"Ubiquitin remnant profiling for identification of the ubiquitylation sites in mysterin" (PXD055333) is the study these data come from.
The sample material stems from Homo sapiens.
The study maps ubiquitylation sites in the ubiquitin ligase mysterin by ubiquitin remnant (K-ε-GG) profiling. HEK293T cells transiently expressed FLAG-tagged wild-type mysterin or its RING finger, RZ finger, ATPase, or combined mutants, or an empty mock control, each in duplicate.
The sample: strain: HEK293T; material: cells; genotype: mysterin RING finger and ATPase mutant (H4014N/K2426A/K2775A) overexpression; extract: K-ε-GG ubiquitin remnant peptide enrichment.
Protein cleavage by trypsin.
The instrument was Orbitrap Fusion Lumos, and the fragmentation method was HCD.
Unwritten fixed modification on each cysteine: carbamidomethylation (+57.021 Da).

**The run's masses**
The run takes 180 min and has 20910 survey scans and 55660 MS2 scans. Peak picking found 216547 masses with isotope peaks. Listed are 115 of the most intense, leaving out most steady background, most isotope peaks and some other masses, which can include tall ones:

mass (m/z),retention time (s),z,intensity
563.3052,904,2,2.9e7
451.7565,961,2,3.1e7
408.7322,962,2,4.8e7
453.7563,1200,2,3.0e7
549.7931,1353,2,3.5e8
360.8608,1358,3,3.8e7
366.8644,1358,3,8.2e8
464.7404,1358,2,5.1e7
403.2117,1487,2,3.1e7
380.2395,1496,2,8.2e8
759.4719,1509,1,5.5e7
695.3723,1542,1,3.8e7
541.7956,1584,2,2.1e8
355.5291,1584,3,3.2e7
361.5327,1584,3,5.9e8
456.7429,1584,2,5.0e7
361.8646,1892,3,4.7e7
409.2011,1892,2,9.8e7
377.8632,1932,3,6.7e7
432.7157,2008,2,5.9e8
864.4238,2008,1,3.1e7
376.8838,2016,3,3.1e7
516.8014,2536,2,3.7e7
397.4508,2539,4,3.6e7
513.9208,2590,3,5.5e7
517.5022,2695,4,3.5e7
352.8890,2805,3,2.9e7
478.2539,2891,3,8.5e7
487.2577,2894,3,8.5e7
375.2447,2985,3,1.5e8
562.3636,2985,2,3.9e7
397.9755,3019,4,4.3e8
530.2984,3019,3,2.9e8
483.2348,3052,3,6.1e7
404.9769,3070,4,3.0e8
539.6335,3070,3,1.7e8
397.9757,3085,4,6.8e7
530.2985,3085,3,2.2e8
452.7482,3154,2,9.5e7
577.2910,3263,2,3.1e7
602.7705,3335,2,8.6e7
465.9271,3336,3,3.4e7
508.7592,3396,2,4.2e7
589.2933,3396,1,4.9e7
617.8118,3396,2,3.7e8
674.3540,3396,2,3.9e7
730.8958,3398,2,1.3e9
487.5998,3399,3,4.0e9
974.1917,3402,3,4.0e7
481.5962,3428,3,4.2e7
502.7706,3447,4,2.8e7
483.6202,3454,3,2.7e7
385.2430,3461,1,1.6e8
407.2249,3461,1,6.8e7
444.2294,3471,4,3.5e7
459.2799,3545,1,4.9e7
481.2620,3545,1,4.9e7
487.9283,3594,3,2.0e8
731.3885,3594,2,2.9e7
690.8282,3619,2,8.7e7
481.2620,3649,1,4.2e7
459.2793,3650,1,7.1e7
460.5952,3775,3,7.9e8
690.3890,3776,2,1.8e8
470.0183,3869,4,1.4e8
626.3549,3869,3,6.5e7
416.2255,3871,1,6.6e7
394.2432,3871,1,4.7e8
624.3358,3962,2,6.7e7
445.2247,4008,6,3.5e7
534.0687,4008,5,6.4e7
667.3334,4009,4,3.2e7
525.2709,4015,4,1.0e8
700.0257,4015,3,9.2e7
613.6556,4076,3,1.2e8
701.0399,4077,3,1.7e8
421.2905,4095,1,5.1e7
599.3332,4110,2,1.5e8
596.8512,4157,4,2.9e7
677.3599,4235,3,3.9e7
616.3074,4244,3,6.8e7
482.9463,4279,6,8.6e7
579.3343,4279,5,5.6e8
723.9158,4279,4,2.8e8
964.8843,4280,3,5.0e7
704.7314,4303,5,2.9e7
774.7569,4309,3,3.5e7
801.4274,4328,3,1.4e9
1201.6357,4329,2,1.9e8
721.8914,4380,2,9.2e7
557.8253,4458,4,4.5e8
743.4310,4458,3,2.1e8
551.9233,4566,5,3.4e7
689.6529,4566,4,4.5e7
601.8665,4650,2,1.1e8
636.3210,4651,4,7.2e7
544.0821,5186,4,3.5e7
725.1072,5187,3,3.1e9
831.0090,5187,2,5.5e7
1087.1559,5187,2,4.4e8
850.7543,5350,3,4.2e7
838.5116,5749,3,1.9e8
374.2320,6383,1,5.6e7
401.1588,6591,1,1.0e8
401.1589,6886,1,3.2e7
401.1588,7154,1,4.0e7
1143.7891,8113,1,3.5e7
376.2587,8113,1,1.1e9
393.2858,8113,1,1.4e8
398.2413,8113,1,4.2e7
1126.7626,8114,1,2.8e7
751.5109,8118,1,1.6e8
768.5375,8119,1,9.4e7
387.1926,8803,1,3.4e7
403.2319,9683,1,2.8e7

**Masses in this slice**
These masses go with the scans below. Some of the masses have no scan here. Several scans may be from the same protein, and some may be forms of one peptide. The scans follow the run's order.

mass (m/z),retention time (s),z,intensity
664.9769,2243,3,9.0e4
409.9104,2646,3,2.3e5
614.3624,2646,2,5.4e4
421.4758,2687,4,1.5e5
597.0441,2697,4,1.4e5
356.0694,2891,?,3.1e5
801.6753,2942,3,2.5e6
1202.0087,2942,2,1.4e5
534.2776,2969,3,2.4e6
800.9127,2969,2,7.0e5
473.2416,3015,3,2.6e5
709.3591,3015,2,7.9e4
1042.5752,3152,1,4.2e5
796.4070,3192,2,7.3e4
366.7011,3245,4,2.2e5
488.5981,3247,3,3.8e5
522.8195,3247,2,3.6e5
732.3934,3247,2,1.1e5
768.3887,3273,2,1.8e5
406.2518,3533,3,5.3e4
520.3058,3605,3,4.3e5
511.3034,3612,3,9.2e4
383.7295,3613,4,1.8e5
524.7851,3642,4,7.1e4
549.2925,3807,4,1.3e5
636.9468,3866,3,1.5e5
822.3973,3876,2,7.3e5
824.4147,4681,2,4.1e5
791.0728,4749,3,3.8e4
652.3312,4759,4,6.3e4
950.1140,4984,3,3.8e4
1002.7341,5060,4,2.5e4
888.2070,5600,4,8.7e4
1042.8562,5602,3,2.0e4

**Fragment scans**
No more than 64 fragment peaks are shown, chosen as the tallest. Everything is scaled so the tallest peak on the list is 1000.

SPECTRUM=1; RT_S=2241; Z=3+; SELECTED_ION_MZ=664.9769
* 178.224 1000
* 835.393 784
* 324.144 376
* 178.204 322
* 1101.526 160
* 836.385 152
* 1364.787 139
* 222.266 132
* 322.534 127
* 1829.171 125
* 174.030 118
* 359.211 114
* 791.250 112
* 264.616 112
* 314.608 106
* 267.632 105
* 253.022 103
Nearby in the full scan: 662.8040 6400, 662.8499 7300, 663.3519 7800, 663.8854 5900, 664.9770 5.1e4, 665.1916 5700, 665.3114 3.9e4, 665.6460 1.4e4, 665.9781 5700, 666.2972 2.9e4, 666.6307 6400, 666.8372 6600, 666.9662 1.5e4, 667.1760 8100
Interpreted peaks: 1101.526 y9; 835.393 y13++; 324.144 b2 +WH; 836.385 b13-H2O++
What it could be:
1. WHPDK[+114.0429]NPENKEEAER (55%)
2. WHPDKNPENK[+114.0429]EEAER (5%)

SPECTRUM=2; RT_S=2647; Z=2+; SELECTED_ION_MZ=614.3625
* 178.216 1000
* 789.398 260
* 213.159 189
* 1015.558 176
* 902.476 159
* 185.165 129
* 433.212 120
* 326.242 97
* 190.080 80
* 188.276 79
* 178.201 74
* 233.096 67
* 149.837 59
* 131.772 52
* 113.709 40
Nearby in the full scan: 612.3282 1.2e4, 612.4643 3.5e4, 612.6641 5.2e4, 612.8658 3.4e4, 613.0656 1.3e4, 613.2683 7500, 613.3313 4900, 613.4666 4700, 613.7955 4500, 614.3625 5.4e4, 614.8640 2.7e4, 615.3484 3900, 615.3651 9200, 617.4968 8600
Interpreted peaks: 433.212 y4; 789.398 y6 +NK[+114.0429]; 902.476 y7 +I; 1015.558 y8 +L; 213.159 b2 +LV; 326.242 b3 +L; 185.165 a2
What it could be:
1. LVLINK[+114.0429]SGNR (90%)

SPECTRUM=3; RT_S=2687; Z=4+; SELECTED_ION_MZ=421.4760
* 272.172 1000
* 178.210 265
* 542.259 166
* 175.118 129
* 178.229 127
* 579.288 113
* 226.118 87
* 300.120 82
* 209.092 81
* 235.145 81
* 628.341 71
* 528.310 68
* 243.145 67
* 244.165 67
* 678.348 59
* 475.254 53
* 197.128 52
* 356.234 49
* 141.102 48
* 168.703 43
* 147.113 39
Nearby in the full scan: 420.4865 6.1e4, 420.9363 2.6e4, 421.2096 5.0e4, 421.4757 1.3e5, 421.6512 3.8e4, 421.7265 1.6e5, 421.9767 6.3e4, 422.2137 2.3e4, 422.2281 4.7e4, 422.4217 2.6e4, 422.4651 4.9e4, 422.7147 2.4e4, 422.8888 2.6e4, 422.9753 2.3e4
Interpreted peaks: 175.118 y1 +R; 272.172 y2 +P; 628.341 y5 +LQD; 243.145 b2 +NK; 542.259 b5 +PSD; 226.118 b2-NH3; 300.120 internal PSD
What it could be:
1. NKPSDLGTK[+114.0429]LQDPR (90%)

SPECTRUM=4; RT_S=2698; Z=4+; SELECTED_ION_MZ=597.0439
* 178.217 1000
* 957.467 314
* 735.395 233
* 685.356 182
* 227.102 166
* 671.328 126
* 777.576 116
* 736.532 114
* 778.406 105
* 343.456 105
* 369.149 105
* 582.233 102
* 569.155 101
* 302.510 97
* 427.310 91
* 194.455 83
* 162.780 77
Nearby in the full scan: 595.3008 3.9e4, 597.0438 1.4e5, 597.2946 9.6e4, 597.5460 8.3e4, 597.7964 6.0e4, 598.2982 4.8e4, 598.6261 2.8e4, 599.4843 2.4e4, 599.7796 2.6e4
Interpreted peaks: 957.467 y9
What it could be:
1. [+42.0106]-MAARDELGLGGDSLEAM[+15.9949]PVPAAR (45%)
2. [+42.0106]-M[+15.9949]AARDELGLGGDSLEAMPVPAAR (15%)

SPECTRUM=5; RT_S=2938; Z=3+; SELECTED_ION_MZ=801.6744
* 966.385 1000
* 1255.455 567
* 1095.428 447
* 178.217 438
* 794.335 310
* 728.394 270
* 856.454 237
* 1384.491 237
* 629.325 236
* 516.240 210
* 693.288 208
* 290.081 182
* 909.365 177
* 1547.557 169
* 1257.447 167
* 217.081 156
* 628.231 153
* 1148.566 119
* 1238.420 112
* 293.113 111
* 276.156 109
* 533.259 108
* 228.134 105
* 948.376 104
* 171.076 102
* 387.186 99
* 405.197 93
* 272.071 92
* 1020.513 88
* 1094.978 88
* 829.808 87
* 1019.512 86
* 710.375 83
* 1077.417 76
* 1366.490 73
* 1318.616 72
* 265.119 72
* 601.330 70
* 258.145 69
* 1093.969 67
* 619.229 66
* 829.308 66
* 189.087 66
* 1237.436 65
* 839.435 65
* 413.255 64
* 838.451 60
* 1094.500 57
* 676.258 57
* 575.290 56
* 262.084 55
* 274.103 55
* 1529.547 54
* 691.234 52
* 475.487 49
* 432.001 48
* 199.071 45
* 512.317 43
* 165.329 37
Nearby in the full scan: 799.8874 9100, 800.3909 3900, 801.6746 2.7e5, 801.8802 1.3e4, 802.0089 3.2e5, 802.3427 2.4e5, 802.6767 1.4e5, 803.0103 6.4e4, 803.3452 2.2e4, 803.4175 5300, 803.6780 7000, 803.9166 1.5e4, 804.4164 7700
Interpreted peaks: 276.156 y2 +EK; 405.197 y3 +E; 533.259 y4 +Q; 693.288 y5 +C; 794.335 y6 +T; 909.365 y7 +D; 966.385 y8 +G; 1095.428 y9 +E; 1255.455 y10 +C; 628.231 y10++; 1384.491 y11 +E; 1547.557 y12 +Y; 1093.969 y17++; 217.081 b2 +TD; 274.103 b3 +G; 516.240 b4 +K[+114.0429]; 629.325 b5 +I; 728.394 b6 +V; 856.454 b7 +Q; 1019.512 b8 +Y; 1148.566 b9 +E; 258.145 y2-H2O; 387.186 y3-H2O; 676.258 y5-NH3; 948.376 y8-H2O; 1077.417 y9-H2O; 1237.436 y10-H2O; 1238.420 y10-NH3; 619.229 y10-H2O++; 1366.490 y11-H2O; 1529.547 y12-H2O; 829.308 y13-H2O++; 829.808 y13-NH3++; 199.071 b2-H2O; 710.375 b6-H2O; 838.451 b7-H2O; 839.435 b7-NH3; 189.087 a2; 601.330 a5; 228.134 internal VQ; 262.084 internal TC; 265.119 internal YE-CO; 272.071 internal EC-H2O; 290.081 internal EC; 293.113 internal YE; 512.317 internal GK[+114.0429]IV; 1020.513 b8 isotope
What it could be:
1. TDGK[+114.0429]IVQYECEGDTCQEEK (99%)

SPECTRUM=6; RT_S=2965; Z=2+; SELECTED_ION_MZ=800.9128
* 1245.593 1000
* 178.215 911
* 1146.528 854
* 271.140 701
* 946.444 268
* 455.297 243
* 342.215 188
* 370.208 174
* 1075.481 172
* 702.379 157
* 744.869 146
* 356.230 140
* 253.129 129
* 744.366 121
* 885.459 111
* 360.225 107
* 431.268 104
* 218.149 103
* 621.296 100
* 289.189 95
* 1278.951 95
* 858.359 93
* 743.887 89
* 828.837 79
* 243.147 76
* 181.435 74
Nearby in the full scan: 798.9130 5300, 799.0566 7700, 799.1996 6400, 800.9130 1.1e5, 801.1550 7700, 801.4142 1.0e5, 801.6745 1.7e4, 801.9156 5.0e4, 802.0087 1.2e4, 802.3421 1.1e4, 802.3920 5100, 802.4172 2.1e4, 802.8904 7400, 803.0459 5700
Interpreted peaks: 218.149 y2 +AK; 289.189 y3 +A; 360.225 y4 +A; 431.268 y5 +A; 702.379 y8 +AEA; 946.444 y10 +DE; 1075.481 y11 +E; 1146.528 y12 +A; 1245.593 y13 +V; 744.366 y14++ +K[+114.0429]; 356.230 b2 +IK[+114.0429]; 455.297 b3 +V; 621.296 b11++; 342.215 y4-H2O; 744.869 y14++ isotope
What it could be:
1. IK[+114.0429]VAEDEAEAAAAAK (99%)

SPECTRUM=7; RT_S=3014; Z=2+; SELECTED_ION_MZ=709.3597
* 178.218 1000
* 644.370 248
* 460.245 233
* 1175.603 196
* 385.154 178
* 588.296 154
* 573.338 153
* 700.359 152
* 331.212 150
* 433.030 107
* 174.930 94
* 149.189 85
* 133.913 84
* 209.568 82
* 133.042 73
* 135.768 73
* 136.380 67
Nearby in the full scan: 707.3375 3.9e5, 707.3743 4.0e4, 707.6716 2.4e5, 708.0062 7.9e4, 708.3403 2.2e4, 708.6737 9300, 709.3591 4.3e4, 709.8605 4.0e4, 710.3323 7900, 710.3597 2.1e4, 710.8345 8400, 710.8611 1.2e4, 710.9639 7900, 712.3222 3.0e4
Interpreted peaks: 331.212 y3 +VGR; 460.245 y4 +E; 573.338 y5 +I; 644.370 y6 +A; 1175.603 y9 +CEK[+114.0429]; 588.296 y9++; 385.154 b3-H2O; 700.359 p-H2O++; 133.042 immonium C(cam)
What it could be:
1. ELCEK[+114.0429]AIEVGR (99%)

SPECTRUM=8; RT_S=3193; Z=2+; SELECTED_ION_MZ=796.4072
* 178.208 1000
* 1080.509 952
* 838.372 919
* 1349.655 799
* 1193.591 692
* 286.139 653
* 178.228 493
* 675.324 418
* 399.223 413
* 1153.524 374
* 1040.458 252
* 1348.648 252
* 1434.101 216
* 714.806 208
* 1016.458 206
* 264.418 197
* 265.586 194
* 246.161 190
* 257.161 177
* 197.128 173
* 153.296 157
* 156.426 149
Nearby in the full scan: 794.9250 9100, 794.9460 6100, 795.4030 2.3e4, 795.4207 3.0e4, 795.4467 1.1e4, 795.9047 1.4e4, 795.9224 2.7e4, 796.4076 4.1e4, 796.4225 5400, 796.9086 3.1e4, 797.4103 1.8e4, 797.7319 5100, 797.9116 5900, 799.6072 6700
Interpreted peaks: 838.372 y7; 1080.509 y8 +K[+114.0429]; 1193.591 y9 +L; 286.139 b3 +ADV; 399.223 b4 +I
What it could be:
1. ADVILK[+114.0429]YNADEAR (90%)

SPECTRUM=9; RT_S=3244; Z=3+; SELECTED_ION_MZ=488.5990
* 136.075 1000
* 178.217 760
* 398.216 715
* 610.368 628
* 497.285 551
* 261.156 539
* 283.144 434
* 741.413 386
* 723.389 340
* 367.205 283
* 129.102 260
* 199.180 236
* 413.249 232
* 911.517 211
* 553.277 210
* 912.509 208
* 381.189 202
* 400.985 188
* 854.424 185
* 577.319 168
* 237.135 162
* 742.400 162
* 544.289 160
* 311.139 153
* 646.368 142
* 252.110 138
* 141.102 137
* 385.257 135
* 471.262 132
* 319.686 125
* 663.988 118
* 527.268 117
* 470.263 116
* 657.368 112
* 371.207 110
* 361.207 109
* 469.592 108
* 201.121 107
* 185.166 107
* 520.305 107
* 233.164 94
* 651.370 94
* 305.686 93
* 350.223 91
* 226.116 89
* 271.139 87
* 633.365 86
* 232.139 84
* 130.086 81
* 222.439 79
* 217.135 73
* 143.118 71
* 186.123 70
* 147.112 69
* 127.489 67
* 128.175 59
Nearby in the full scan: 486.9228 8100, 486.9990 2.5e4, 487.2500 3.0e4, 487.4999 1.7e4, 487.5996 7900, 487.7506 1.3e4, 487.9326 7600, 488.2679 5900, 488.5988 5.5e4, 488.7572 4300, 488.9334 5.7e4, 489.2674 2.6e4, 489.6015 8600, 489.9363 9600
Interpreted peaks: 147.112 y1 +K; 261.156 y2 +N; 398.216 y3 +H; 497.285 y4 +V; 610.368 y5 +L; 305.686 y5++; 741.413 y6 +M; 371.207 y6++; 911.517 y8 +GL; 311.139 b2 +YF; 553.277 b3 +K[+114.0429]; 723.389 b5 +GL; 854.424 b6 +M; 129.102 y1-H2O; 130.086 y1-NH3; 381.189 y3-NH3; 283.144 a2; 237.135 internal VH; 252.110 internal HN; 413.249 internal K[+114.0429]GL; 544.289 internal K[+114.0429]GLM; 136.075 immonium Y
What it could be:
1. YFK[+114.0429]GLMLVHNK (99%)

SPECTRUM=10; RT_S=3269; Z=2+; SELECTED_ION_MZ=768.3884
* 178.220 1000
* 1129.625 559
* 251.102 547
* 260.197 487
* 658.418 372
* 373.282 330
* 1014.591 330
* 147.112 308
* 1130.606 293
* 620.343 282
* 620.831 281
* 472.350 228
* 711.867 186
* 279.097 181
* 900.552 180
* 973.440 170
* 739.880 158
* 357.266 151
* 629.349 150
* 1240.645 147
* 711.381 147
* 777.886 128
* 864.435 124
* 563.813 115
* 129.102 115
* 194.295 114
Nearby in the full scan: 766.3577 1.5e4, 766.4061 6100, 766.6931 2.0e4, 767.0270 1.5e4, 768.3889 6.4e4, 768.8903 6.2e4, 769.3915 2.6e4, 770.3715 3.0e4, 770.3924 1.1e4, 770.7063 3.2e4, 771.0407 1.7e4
Interpreted peaks: 147.112 y1 +K; 260.197 y2 +L; 373.282 y3 +I; 472.350 y4 +V; 658.418 y6 +AD; 900.552 y7 +K[+114.0429]; 1014.591 y8 +N; 1129.625 y9 +D; 629.349 y10++ +Q; 279.097 b2 +DY; 129.102 y1-H2O; 1240.645 y10-NH3; 620.343 y10-H2O++; 620.831 y10-NH3++; 251.102 a2
What it could be:
1. DYQDNK[+114.0429]ADVILK (99%)

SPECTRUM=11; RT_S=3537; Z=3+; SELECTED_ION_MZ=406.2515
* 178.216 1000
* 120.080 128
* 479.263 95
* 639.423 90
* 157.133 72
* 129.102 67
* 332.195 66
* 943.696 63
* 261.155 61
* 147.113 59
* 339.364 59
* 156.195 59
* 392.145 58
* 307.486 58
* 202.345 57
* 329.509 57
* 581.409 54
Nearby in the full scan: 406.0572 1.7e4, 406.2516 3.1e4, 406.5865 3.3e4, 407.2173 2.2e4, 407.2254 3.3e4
Interpreted peaks: 147.113 y1 +K; 261.155 y2 +N; 332.195 y3 +A; 479.263 y4 +F; 639.423 b5; 129.102 y1-H2O; 120.080 immonium F
What it could be:
1. K[+114.0429]AILVVFANK (99%)

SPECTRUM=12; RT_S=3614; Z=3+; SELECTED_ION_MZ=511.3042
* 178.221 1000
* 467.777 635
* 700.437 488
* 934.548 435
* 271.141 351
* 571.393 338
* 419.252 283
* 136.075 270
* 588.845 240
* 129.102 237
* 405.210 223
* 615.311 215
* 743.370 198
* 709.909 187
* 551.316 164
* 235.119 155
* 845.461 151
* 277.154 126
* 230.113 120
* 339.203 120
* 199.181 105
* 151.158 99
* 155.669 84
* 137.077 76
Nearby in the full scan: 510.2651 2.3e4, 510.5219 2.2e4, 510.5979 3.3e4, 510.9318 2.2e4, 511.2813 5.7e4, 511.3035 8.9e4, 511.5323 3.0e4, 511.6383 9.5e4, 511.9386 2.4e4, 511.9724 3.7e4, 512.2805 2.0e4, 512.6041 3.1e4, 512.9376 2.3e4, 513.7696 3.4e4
Interpreted peaks: 571.393 y5; 700.437 y6 +E; 419.252 y7++ +H; 934.548 y8 +P; 467.777 y8++; 588.845 y10++ +LE; 709.909 y11++ +K[+114.0429]; 339.203 b2-NH3; 235.119 internal PH
What it could be:
1. LK[+114.0429]LEPHEGLLLR (99%)

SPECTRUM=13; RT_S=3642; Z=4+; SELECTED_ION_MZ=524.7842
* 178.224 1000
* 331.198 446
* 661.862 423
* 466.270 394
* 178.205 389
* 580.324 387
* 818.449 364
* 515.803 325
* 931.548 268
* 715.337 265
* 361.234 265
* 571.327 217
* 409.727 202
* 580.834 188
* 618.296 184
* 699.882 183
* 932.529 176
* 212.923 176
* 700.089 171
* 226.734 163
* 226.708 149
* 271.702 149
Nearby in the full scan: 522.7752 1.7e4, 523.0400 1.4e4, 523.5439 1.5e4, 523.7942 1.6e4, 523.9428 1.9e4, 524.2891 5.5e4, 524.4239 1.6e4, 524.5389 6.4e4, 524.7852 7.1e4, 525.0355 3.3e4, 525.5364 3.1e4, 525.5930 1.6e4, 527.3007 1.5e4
Interpreted peaks: 818.449 y6; 409.727 y6++; 466.270 y7++ +L; 515.803 y8++ +V; 580.324 y9++ +E; 661.862 y10++ +Y; 571.327 y9-H2O++
What it could be:
1. FKQVAEAYEVLSDAKK[+114.0429]R (45%)
2. FKQVAEAYEVLSDAK[+114.0429]KR (45%)

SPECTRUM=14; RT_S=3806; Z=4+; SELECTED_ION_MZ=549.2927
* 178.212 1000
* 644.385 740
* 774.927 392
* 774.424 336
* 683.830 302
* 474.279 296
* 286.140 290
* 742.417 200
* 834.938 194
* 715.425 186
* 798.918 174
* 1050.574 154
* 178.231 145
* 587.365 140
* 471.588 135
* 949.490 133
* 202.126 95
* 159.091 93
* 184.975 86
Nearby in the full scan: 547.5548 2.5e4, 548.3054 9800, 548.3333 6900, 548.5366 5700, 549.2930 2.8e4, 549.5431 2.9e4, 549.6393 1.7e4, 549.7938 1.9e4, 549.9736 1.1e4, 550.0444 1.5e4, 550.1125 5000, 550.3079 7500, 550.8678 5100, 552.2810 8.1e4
Interpreted peaks: 474.279 y3 +K[+114.0429]GR; 587.365 y4 +L; 644.385 y5 +G; 715.425 y6 +A; 798.918 y15++; 286.140 b3 +IGD; 683.830 b14++
What it could be:
1. IGDLQAFQGHGAGNLAGLK[+114.0429]GR (90%)

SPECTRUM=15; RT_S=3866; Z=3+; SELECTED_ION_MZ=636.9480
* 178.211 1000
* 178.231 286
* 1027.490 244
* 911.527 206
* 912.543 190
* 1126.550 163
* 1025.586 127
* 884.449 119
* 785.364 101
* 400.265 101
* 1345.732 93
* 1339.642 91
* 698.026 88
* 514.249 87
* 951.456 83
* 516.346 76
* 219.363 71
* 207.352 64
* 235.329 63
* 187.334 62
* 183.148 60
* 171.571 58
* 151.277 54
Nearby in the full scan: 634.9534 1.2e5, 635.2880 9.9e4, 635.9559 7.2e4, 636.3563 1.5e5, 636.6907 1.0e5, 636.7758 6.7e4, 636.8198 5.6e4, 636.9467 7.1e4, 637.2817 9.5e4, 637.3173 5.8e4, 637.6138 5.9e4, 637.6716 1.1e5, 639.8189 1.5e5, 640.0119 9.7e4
Interpreted peaks: 1027.490 y7; 514.249 y7++; 1126.550 y8 +V; 1339.642 y10 +NV
What it could be:
1. MDCYNVVK[+114.0429]DSWYSK (50%)
2. MDCYNVVKDSWYSK[+114.0429] (5%)

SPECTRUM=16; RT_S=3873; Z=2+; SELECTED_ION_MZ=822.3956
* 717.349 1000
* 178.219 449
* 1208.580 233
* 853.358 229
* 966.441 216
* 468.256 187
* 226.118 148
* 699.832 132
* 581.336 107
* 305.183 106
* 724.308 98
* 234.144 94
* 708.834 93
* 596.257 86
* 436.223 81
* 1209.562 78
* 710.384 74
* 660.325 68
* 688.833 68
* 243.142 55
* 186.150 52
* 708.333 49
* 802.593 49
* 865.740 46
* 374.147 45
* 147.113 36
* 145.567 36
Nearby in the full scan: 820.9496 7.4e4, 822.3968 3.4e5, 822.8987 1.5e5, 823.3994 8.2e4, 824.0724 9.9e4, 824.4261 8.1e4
Interpreted peaks: 147.113 y1 +K; 234.144 y2 +S; 305.183 y3 +A; 596.257 y5 +CM; 724.308 y6 +Q; 853.358 y7 +E; 966.441 y8 +L; 717.349 y11++ +PQK[+114.0429]; 436.223 b4; 1208.580 b9; 708.333 y11-H2O++; 708.834 y11-NH3++; 226.118 internal PQ; 468.256 internal PQK[+114.0429]; 710.384 internal PQK[+114.0429]LE
What it could be:
1. [-17.0265]-QVPQK[+114.0429]LEQCMASK (99%)

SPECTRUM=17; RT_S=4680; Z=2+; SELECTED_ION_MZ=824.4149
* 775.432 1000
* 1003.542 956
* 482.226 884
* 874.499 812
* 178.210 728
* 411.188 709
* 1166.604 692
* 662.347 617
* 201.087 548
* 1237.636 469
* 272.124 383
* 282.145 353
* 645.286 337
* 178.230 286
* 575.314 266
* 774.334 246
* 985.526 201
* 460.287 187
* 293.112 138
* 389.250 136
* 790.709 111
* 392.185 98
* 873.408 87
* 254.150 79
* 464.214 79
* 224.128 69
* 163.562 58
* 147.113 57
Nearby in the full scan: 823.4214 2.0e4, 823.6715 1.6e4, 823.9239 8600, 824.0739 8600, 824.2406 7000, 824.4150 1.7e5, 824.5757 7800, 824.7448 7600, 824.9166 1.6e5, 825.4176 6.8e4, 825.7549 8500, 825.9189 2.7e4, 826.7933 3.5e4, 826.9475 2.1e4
Interpreted peaks: 147.113 y1 +K; 389.250 y2 +K[+114.0429]; 460.287 y3 +A; 575.314 y4 +D; 662.347 y5 +S; 775.432 y6 +L; 874.499 y7 +V; 1003.542 y8 +E; 1166.604 y9 +Y; 1237.636 y10 +A; 282.145 b3 +[-17.0265]-QVA; 411.188 b4 +E; 482.226 b5 +A; 645.286 b6 +Y; 774.334 b7 +E; 985.526 y8-H2O; 464.214 b5-H2O; 254.150 a3; 201.087 internal AE; 272.124 internal AEA; 293.112 internal YE
What it could be:
1. [-17.0265]-QVAEAYEVLSDAK[+114.0429]K (99%)

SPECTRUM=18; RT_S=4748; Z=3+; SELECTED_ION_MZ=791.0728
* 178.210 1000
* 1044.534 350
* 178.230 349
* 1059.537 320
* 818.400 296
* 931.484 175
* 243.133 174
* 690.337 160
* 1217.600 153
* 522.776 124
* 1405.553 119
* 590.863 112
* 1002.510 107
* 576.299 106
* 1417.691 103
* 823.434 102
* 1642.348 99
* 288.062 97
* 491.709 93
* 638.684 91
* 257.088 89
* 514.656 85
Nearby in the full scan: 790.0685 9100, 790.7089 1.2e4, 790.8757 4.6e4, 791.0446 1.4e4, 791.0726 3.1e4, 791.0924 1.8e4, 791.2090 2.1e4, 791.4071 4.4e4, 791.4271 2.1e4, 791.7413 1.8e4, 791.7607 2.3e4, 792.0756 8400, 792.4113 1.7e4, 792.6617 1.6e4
Interpreted peaks: 576.299 y5; 690.337 y6 +N; 818.400 y7 +Q; 931.484 y8 +I; 1002.510 y9 +A; 1059.537 y10 +G; 1217.600 y12 +SA; 1417.691 y14 +EA; 823.434 b7-H2O
What it could be:
1. ESK[+114.0429]TPAILEASAGAIQNLCAGR (90%)

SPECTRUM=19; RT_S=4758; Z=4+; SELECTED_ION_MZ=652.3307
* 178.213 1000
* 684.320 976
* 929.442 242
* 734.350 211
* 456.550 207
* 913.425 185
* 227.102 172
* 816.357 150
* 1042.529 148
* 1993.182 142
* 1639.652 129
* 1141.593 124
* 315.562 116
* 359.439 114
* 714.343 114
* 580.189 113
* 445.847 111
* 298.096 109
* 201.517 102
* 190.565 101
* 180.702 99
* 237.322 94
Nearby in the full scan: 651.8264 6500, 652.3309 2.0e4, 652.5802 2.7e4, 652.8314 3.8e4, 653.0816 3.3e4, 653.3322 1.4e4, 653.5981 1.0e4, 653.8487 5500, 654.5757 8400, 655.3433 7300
Interpreted peaks: -
What it could be: no reliable match

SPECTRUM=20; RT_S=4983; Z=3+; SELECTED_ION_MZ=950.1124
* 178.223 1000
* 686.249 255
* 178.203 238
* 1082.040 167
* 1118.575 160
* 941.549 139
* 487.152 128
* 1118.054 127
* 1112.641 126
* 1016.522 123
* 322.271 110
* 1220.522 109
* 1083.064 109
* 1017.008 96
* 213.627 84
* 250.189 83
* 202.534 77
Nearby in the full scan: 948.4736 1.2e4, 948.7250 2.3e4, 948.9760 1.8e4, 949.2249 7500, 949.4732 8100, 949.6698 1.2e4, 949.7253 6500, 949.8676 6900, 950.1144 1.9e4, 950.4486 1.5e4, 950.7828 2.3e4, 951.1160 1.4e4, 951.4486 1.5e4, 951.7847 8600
Interpreted peaks: 941.549 y7; 1016.522 y18++; 1082.040 y19++ +M; 487.152 b4; 686.249 b6 +QA
What it could be:
1. [-17.0265]-QDMEQAMTSSEMANSLGLPALK[+114.0429]DRK (55%)

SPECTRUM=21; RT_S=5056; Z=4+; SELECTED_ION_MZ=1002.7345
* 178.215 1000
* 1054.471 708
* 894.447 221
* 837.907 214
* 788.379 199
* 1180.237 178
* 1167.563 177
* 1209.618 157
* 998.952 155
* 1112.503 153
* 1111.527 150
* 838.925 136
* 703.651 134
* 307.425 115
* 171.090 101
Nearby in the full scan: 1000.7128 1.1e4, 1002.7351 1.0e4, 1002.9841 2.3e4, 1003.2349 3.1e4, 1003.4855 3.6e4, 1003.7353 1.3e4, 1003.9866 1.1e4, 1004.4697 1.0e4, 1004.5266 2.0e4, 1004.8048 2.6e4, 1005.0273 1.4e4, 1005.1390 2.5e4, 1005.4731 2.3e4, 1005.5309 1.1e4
Interpreted peaks: 1054.471 y16++; 1167.563 y18++ +II; 788.379 b14++; 837.907 b15++ +V; 894.447 b16++ +I
What it could be:
1. MEIVDHALHALTDEVIIPHSGWEREPNEDCK[+114.0429]PR (60%)

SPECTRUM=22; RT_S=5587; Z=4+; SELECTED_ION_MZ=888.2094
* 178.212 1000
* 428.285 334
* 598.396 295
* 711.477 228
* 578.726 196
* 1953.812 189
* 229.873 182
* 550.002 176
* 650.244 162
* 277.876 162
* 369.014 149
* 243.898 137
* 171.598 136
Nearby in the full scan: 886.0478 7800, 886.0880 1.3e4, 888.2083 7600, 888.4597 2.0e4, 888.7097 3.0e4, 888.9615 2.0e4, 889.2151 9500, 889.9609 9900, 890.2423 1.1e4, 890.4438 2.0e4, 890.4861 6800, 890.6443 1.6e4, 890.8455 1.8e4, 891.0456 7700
Interpreted peaks: 428.285 y4; 598.396 y6 +GL; 711.477 y7 +L
What it could be:
1. KAILVVFANK[+114.0429]QDMEQAMTSSEMANSLGLPALK (35%)
2. K[+114.0429]AILVVFANKQDMEQAMTSSEMANSLGLPALK (25%)

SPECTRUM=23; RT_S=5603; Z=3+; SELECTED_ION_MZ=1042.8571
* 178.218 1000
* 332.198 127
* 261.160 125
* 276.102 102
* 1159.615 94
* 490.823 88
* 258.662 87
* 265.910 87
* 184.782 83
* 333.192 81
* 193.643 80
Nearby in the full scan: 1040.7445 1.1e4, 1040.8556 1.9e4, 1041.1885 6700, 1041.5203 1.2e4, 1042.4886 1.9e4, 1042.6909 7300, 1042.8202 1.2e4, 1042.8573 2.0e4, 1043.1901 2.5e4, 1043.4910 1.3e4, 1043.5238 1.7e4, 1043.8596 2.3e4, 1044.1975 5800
Interpreted peaks: 333.192 y2 +WK; 1159.615 y8; 261.160 b2 +IF; 332.198 b3 +A
What it could be:
1. IFAVGGQNGLGGLDNVEYYDIK[+114.0429]LNEWK (60%)

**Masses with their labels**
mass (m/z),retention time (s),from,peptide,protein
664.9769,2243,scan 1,WHPDK[+114.0429]NPENKEEAER (uncertain),"DNAJB6 (or a close relative), if the peptide is right"
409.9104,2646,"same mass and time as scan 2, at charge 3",LVLINK[+114.0429]SGNR,CTNND1
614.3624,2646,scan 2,LVLINK[+114.0429]SGNR,CTNND1
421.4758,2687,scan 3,NKPSDLGTK[+114.0429]LQDPR,STIP1
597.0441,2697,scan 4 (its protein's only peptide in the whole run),[+42.0106]-MAARDELGLGGDSLEAM[+15.9949]PVPAAR (only a guess),"ZNF185, if the peptide is right (rests on one peptide)"
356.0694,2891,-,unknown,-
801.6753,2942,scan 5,TDGK[+114.0429]IVQYECEGDTCQEEK,BRAP
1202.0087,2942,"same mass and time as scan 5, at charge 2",TDGK[+114.0429]IVQYECEGDTCQEEK,BRAP
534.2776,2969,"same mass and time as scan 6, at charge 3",IK[+114.0429]VAEDEAEAAAAAK,SLC3A2
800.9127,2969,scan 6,IK[+114.0429]VAEDEAEAAAAAK,SLC3A2
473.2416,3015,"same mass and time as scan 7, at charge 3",ELCEK[+114.0429]AIEVGR,STIP1
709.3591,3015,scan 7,ELCEK[+114.0429]AIEVGR,STIP1
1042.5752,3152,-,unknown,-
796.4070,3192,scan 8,ADVILK[+114.0429]YNADEAR,EIF1AX (or a close relative)
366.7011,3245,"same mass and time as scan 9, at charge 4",YFK[+114.0429]GLMLVHNK,GNPDA1
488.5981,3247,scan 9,YFK[+114.0429]GLMLVHNK,GNPDA1
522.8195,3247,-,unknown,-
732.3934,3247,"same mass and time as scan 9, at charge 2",YFK[+114.0429]GLMLVHNK,GNPDA1
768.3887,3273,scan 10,DYQDNK[+114.0429]ADVILK,EIF1AX (or a close relative)
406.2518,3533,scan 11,K[+114.0429]AILVVFANK,ARL1
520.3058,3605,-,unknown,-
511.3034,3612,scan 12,LK[+114.0429]LEPHEGLLLR,SLC3A2
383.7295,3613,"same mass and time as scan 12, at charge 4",LK[+114.0429]LEPHEGLLLR,SLC3A2
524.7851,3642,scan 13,FKQVAEAYEVLSDAKK[+114.0429]R (site uncertain),DNAJB6 (or a close relative)
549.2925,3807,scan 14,IGDLQAFQGHGAGNLAGLK[+114.0429]GR,SLC3A2
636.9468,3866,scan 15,MDCYNVVK[+114.0429]DSWYSK (uncertain),"KLHL7, if the peptide is right"
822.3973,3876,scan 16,[-17.0265]-QVPQK[+114.0429]LEQCMASK,EXOC4
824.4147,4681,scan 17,[-17.0265]-QVAEAYEVLSDAK[+114.0429]K,DNAJB6 (or a close relative)
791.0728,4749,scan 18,ESK[+114.0429]TPAILEASAGAIQNLCAGR,CTNND1
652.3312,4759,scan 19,unknown,-
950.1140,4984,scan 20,[-17.0265]-QDMEQAMTSSEMANSLGLPALK[+114.0429]DRK (uncertain),"ARL1, if the peptide is right"
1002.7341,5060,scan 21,MEIVDHALHALTDEVIIPHSGWEREPNEDCK[+114.0429]PR (uncertain),"CTNND1, if the peptide is right"
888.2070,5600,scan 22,KAILVVFANK[+114.0429]QDMEQAMTSSEMANSLGLPALK (only a guess),"ARL1, if the peptide is right"
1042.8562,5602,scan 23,IFAVGGQNGLGGLDNVEYYDIK[+114.0429]LNEWK (uncertain),"KLHL7, if the peptide is right"

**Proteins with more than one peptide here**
- Scans 2 and 18: 2 peptides of Catenin delta-1 (CTNND1, O60716). These scans cover residues 674-695 and 805-814 of its 968 residues. Scan 21 may belong here too.
- Scans 3 and 7: 2 peptides of Stress-induced-phosphoprotein 1 (STIP1, P31948). These scans cover residues 161-174 and 280-290 of its 543 residues.
- Scans 6, 12 and 14: 3 peptides of Amino acid transporter heavy chain SLC3A2 (SLC3A2, P08195). These scans cover residues 146-160, 227-247 and 614-625 of its 630 residues.
- Scans 8 and 10: 2 peptides of Eukaryotic translation initiation factor 1A, X-chromosomal (EIF1AX, P47813). These scans cover residues 83-101 of its 144 residues. Each could also come from a close relative.
- Scans 13 and 17: 2 peptides of DnaJ homolog subfamily B member 6 (DNAJB6, O75190). These scans cover residues 46-62 of its 326 residues. Each could also come from a close relative. Scan 1 may belong here too.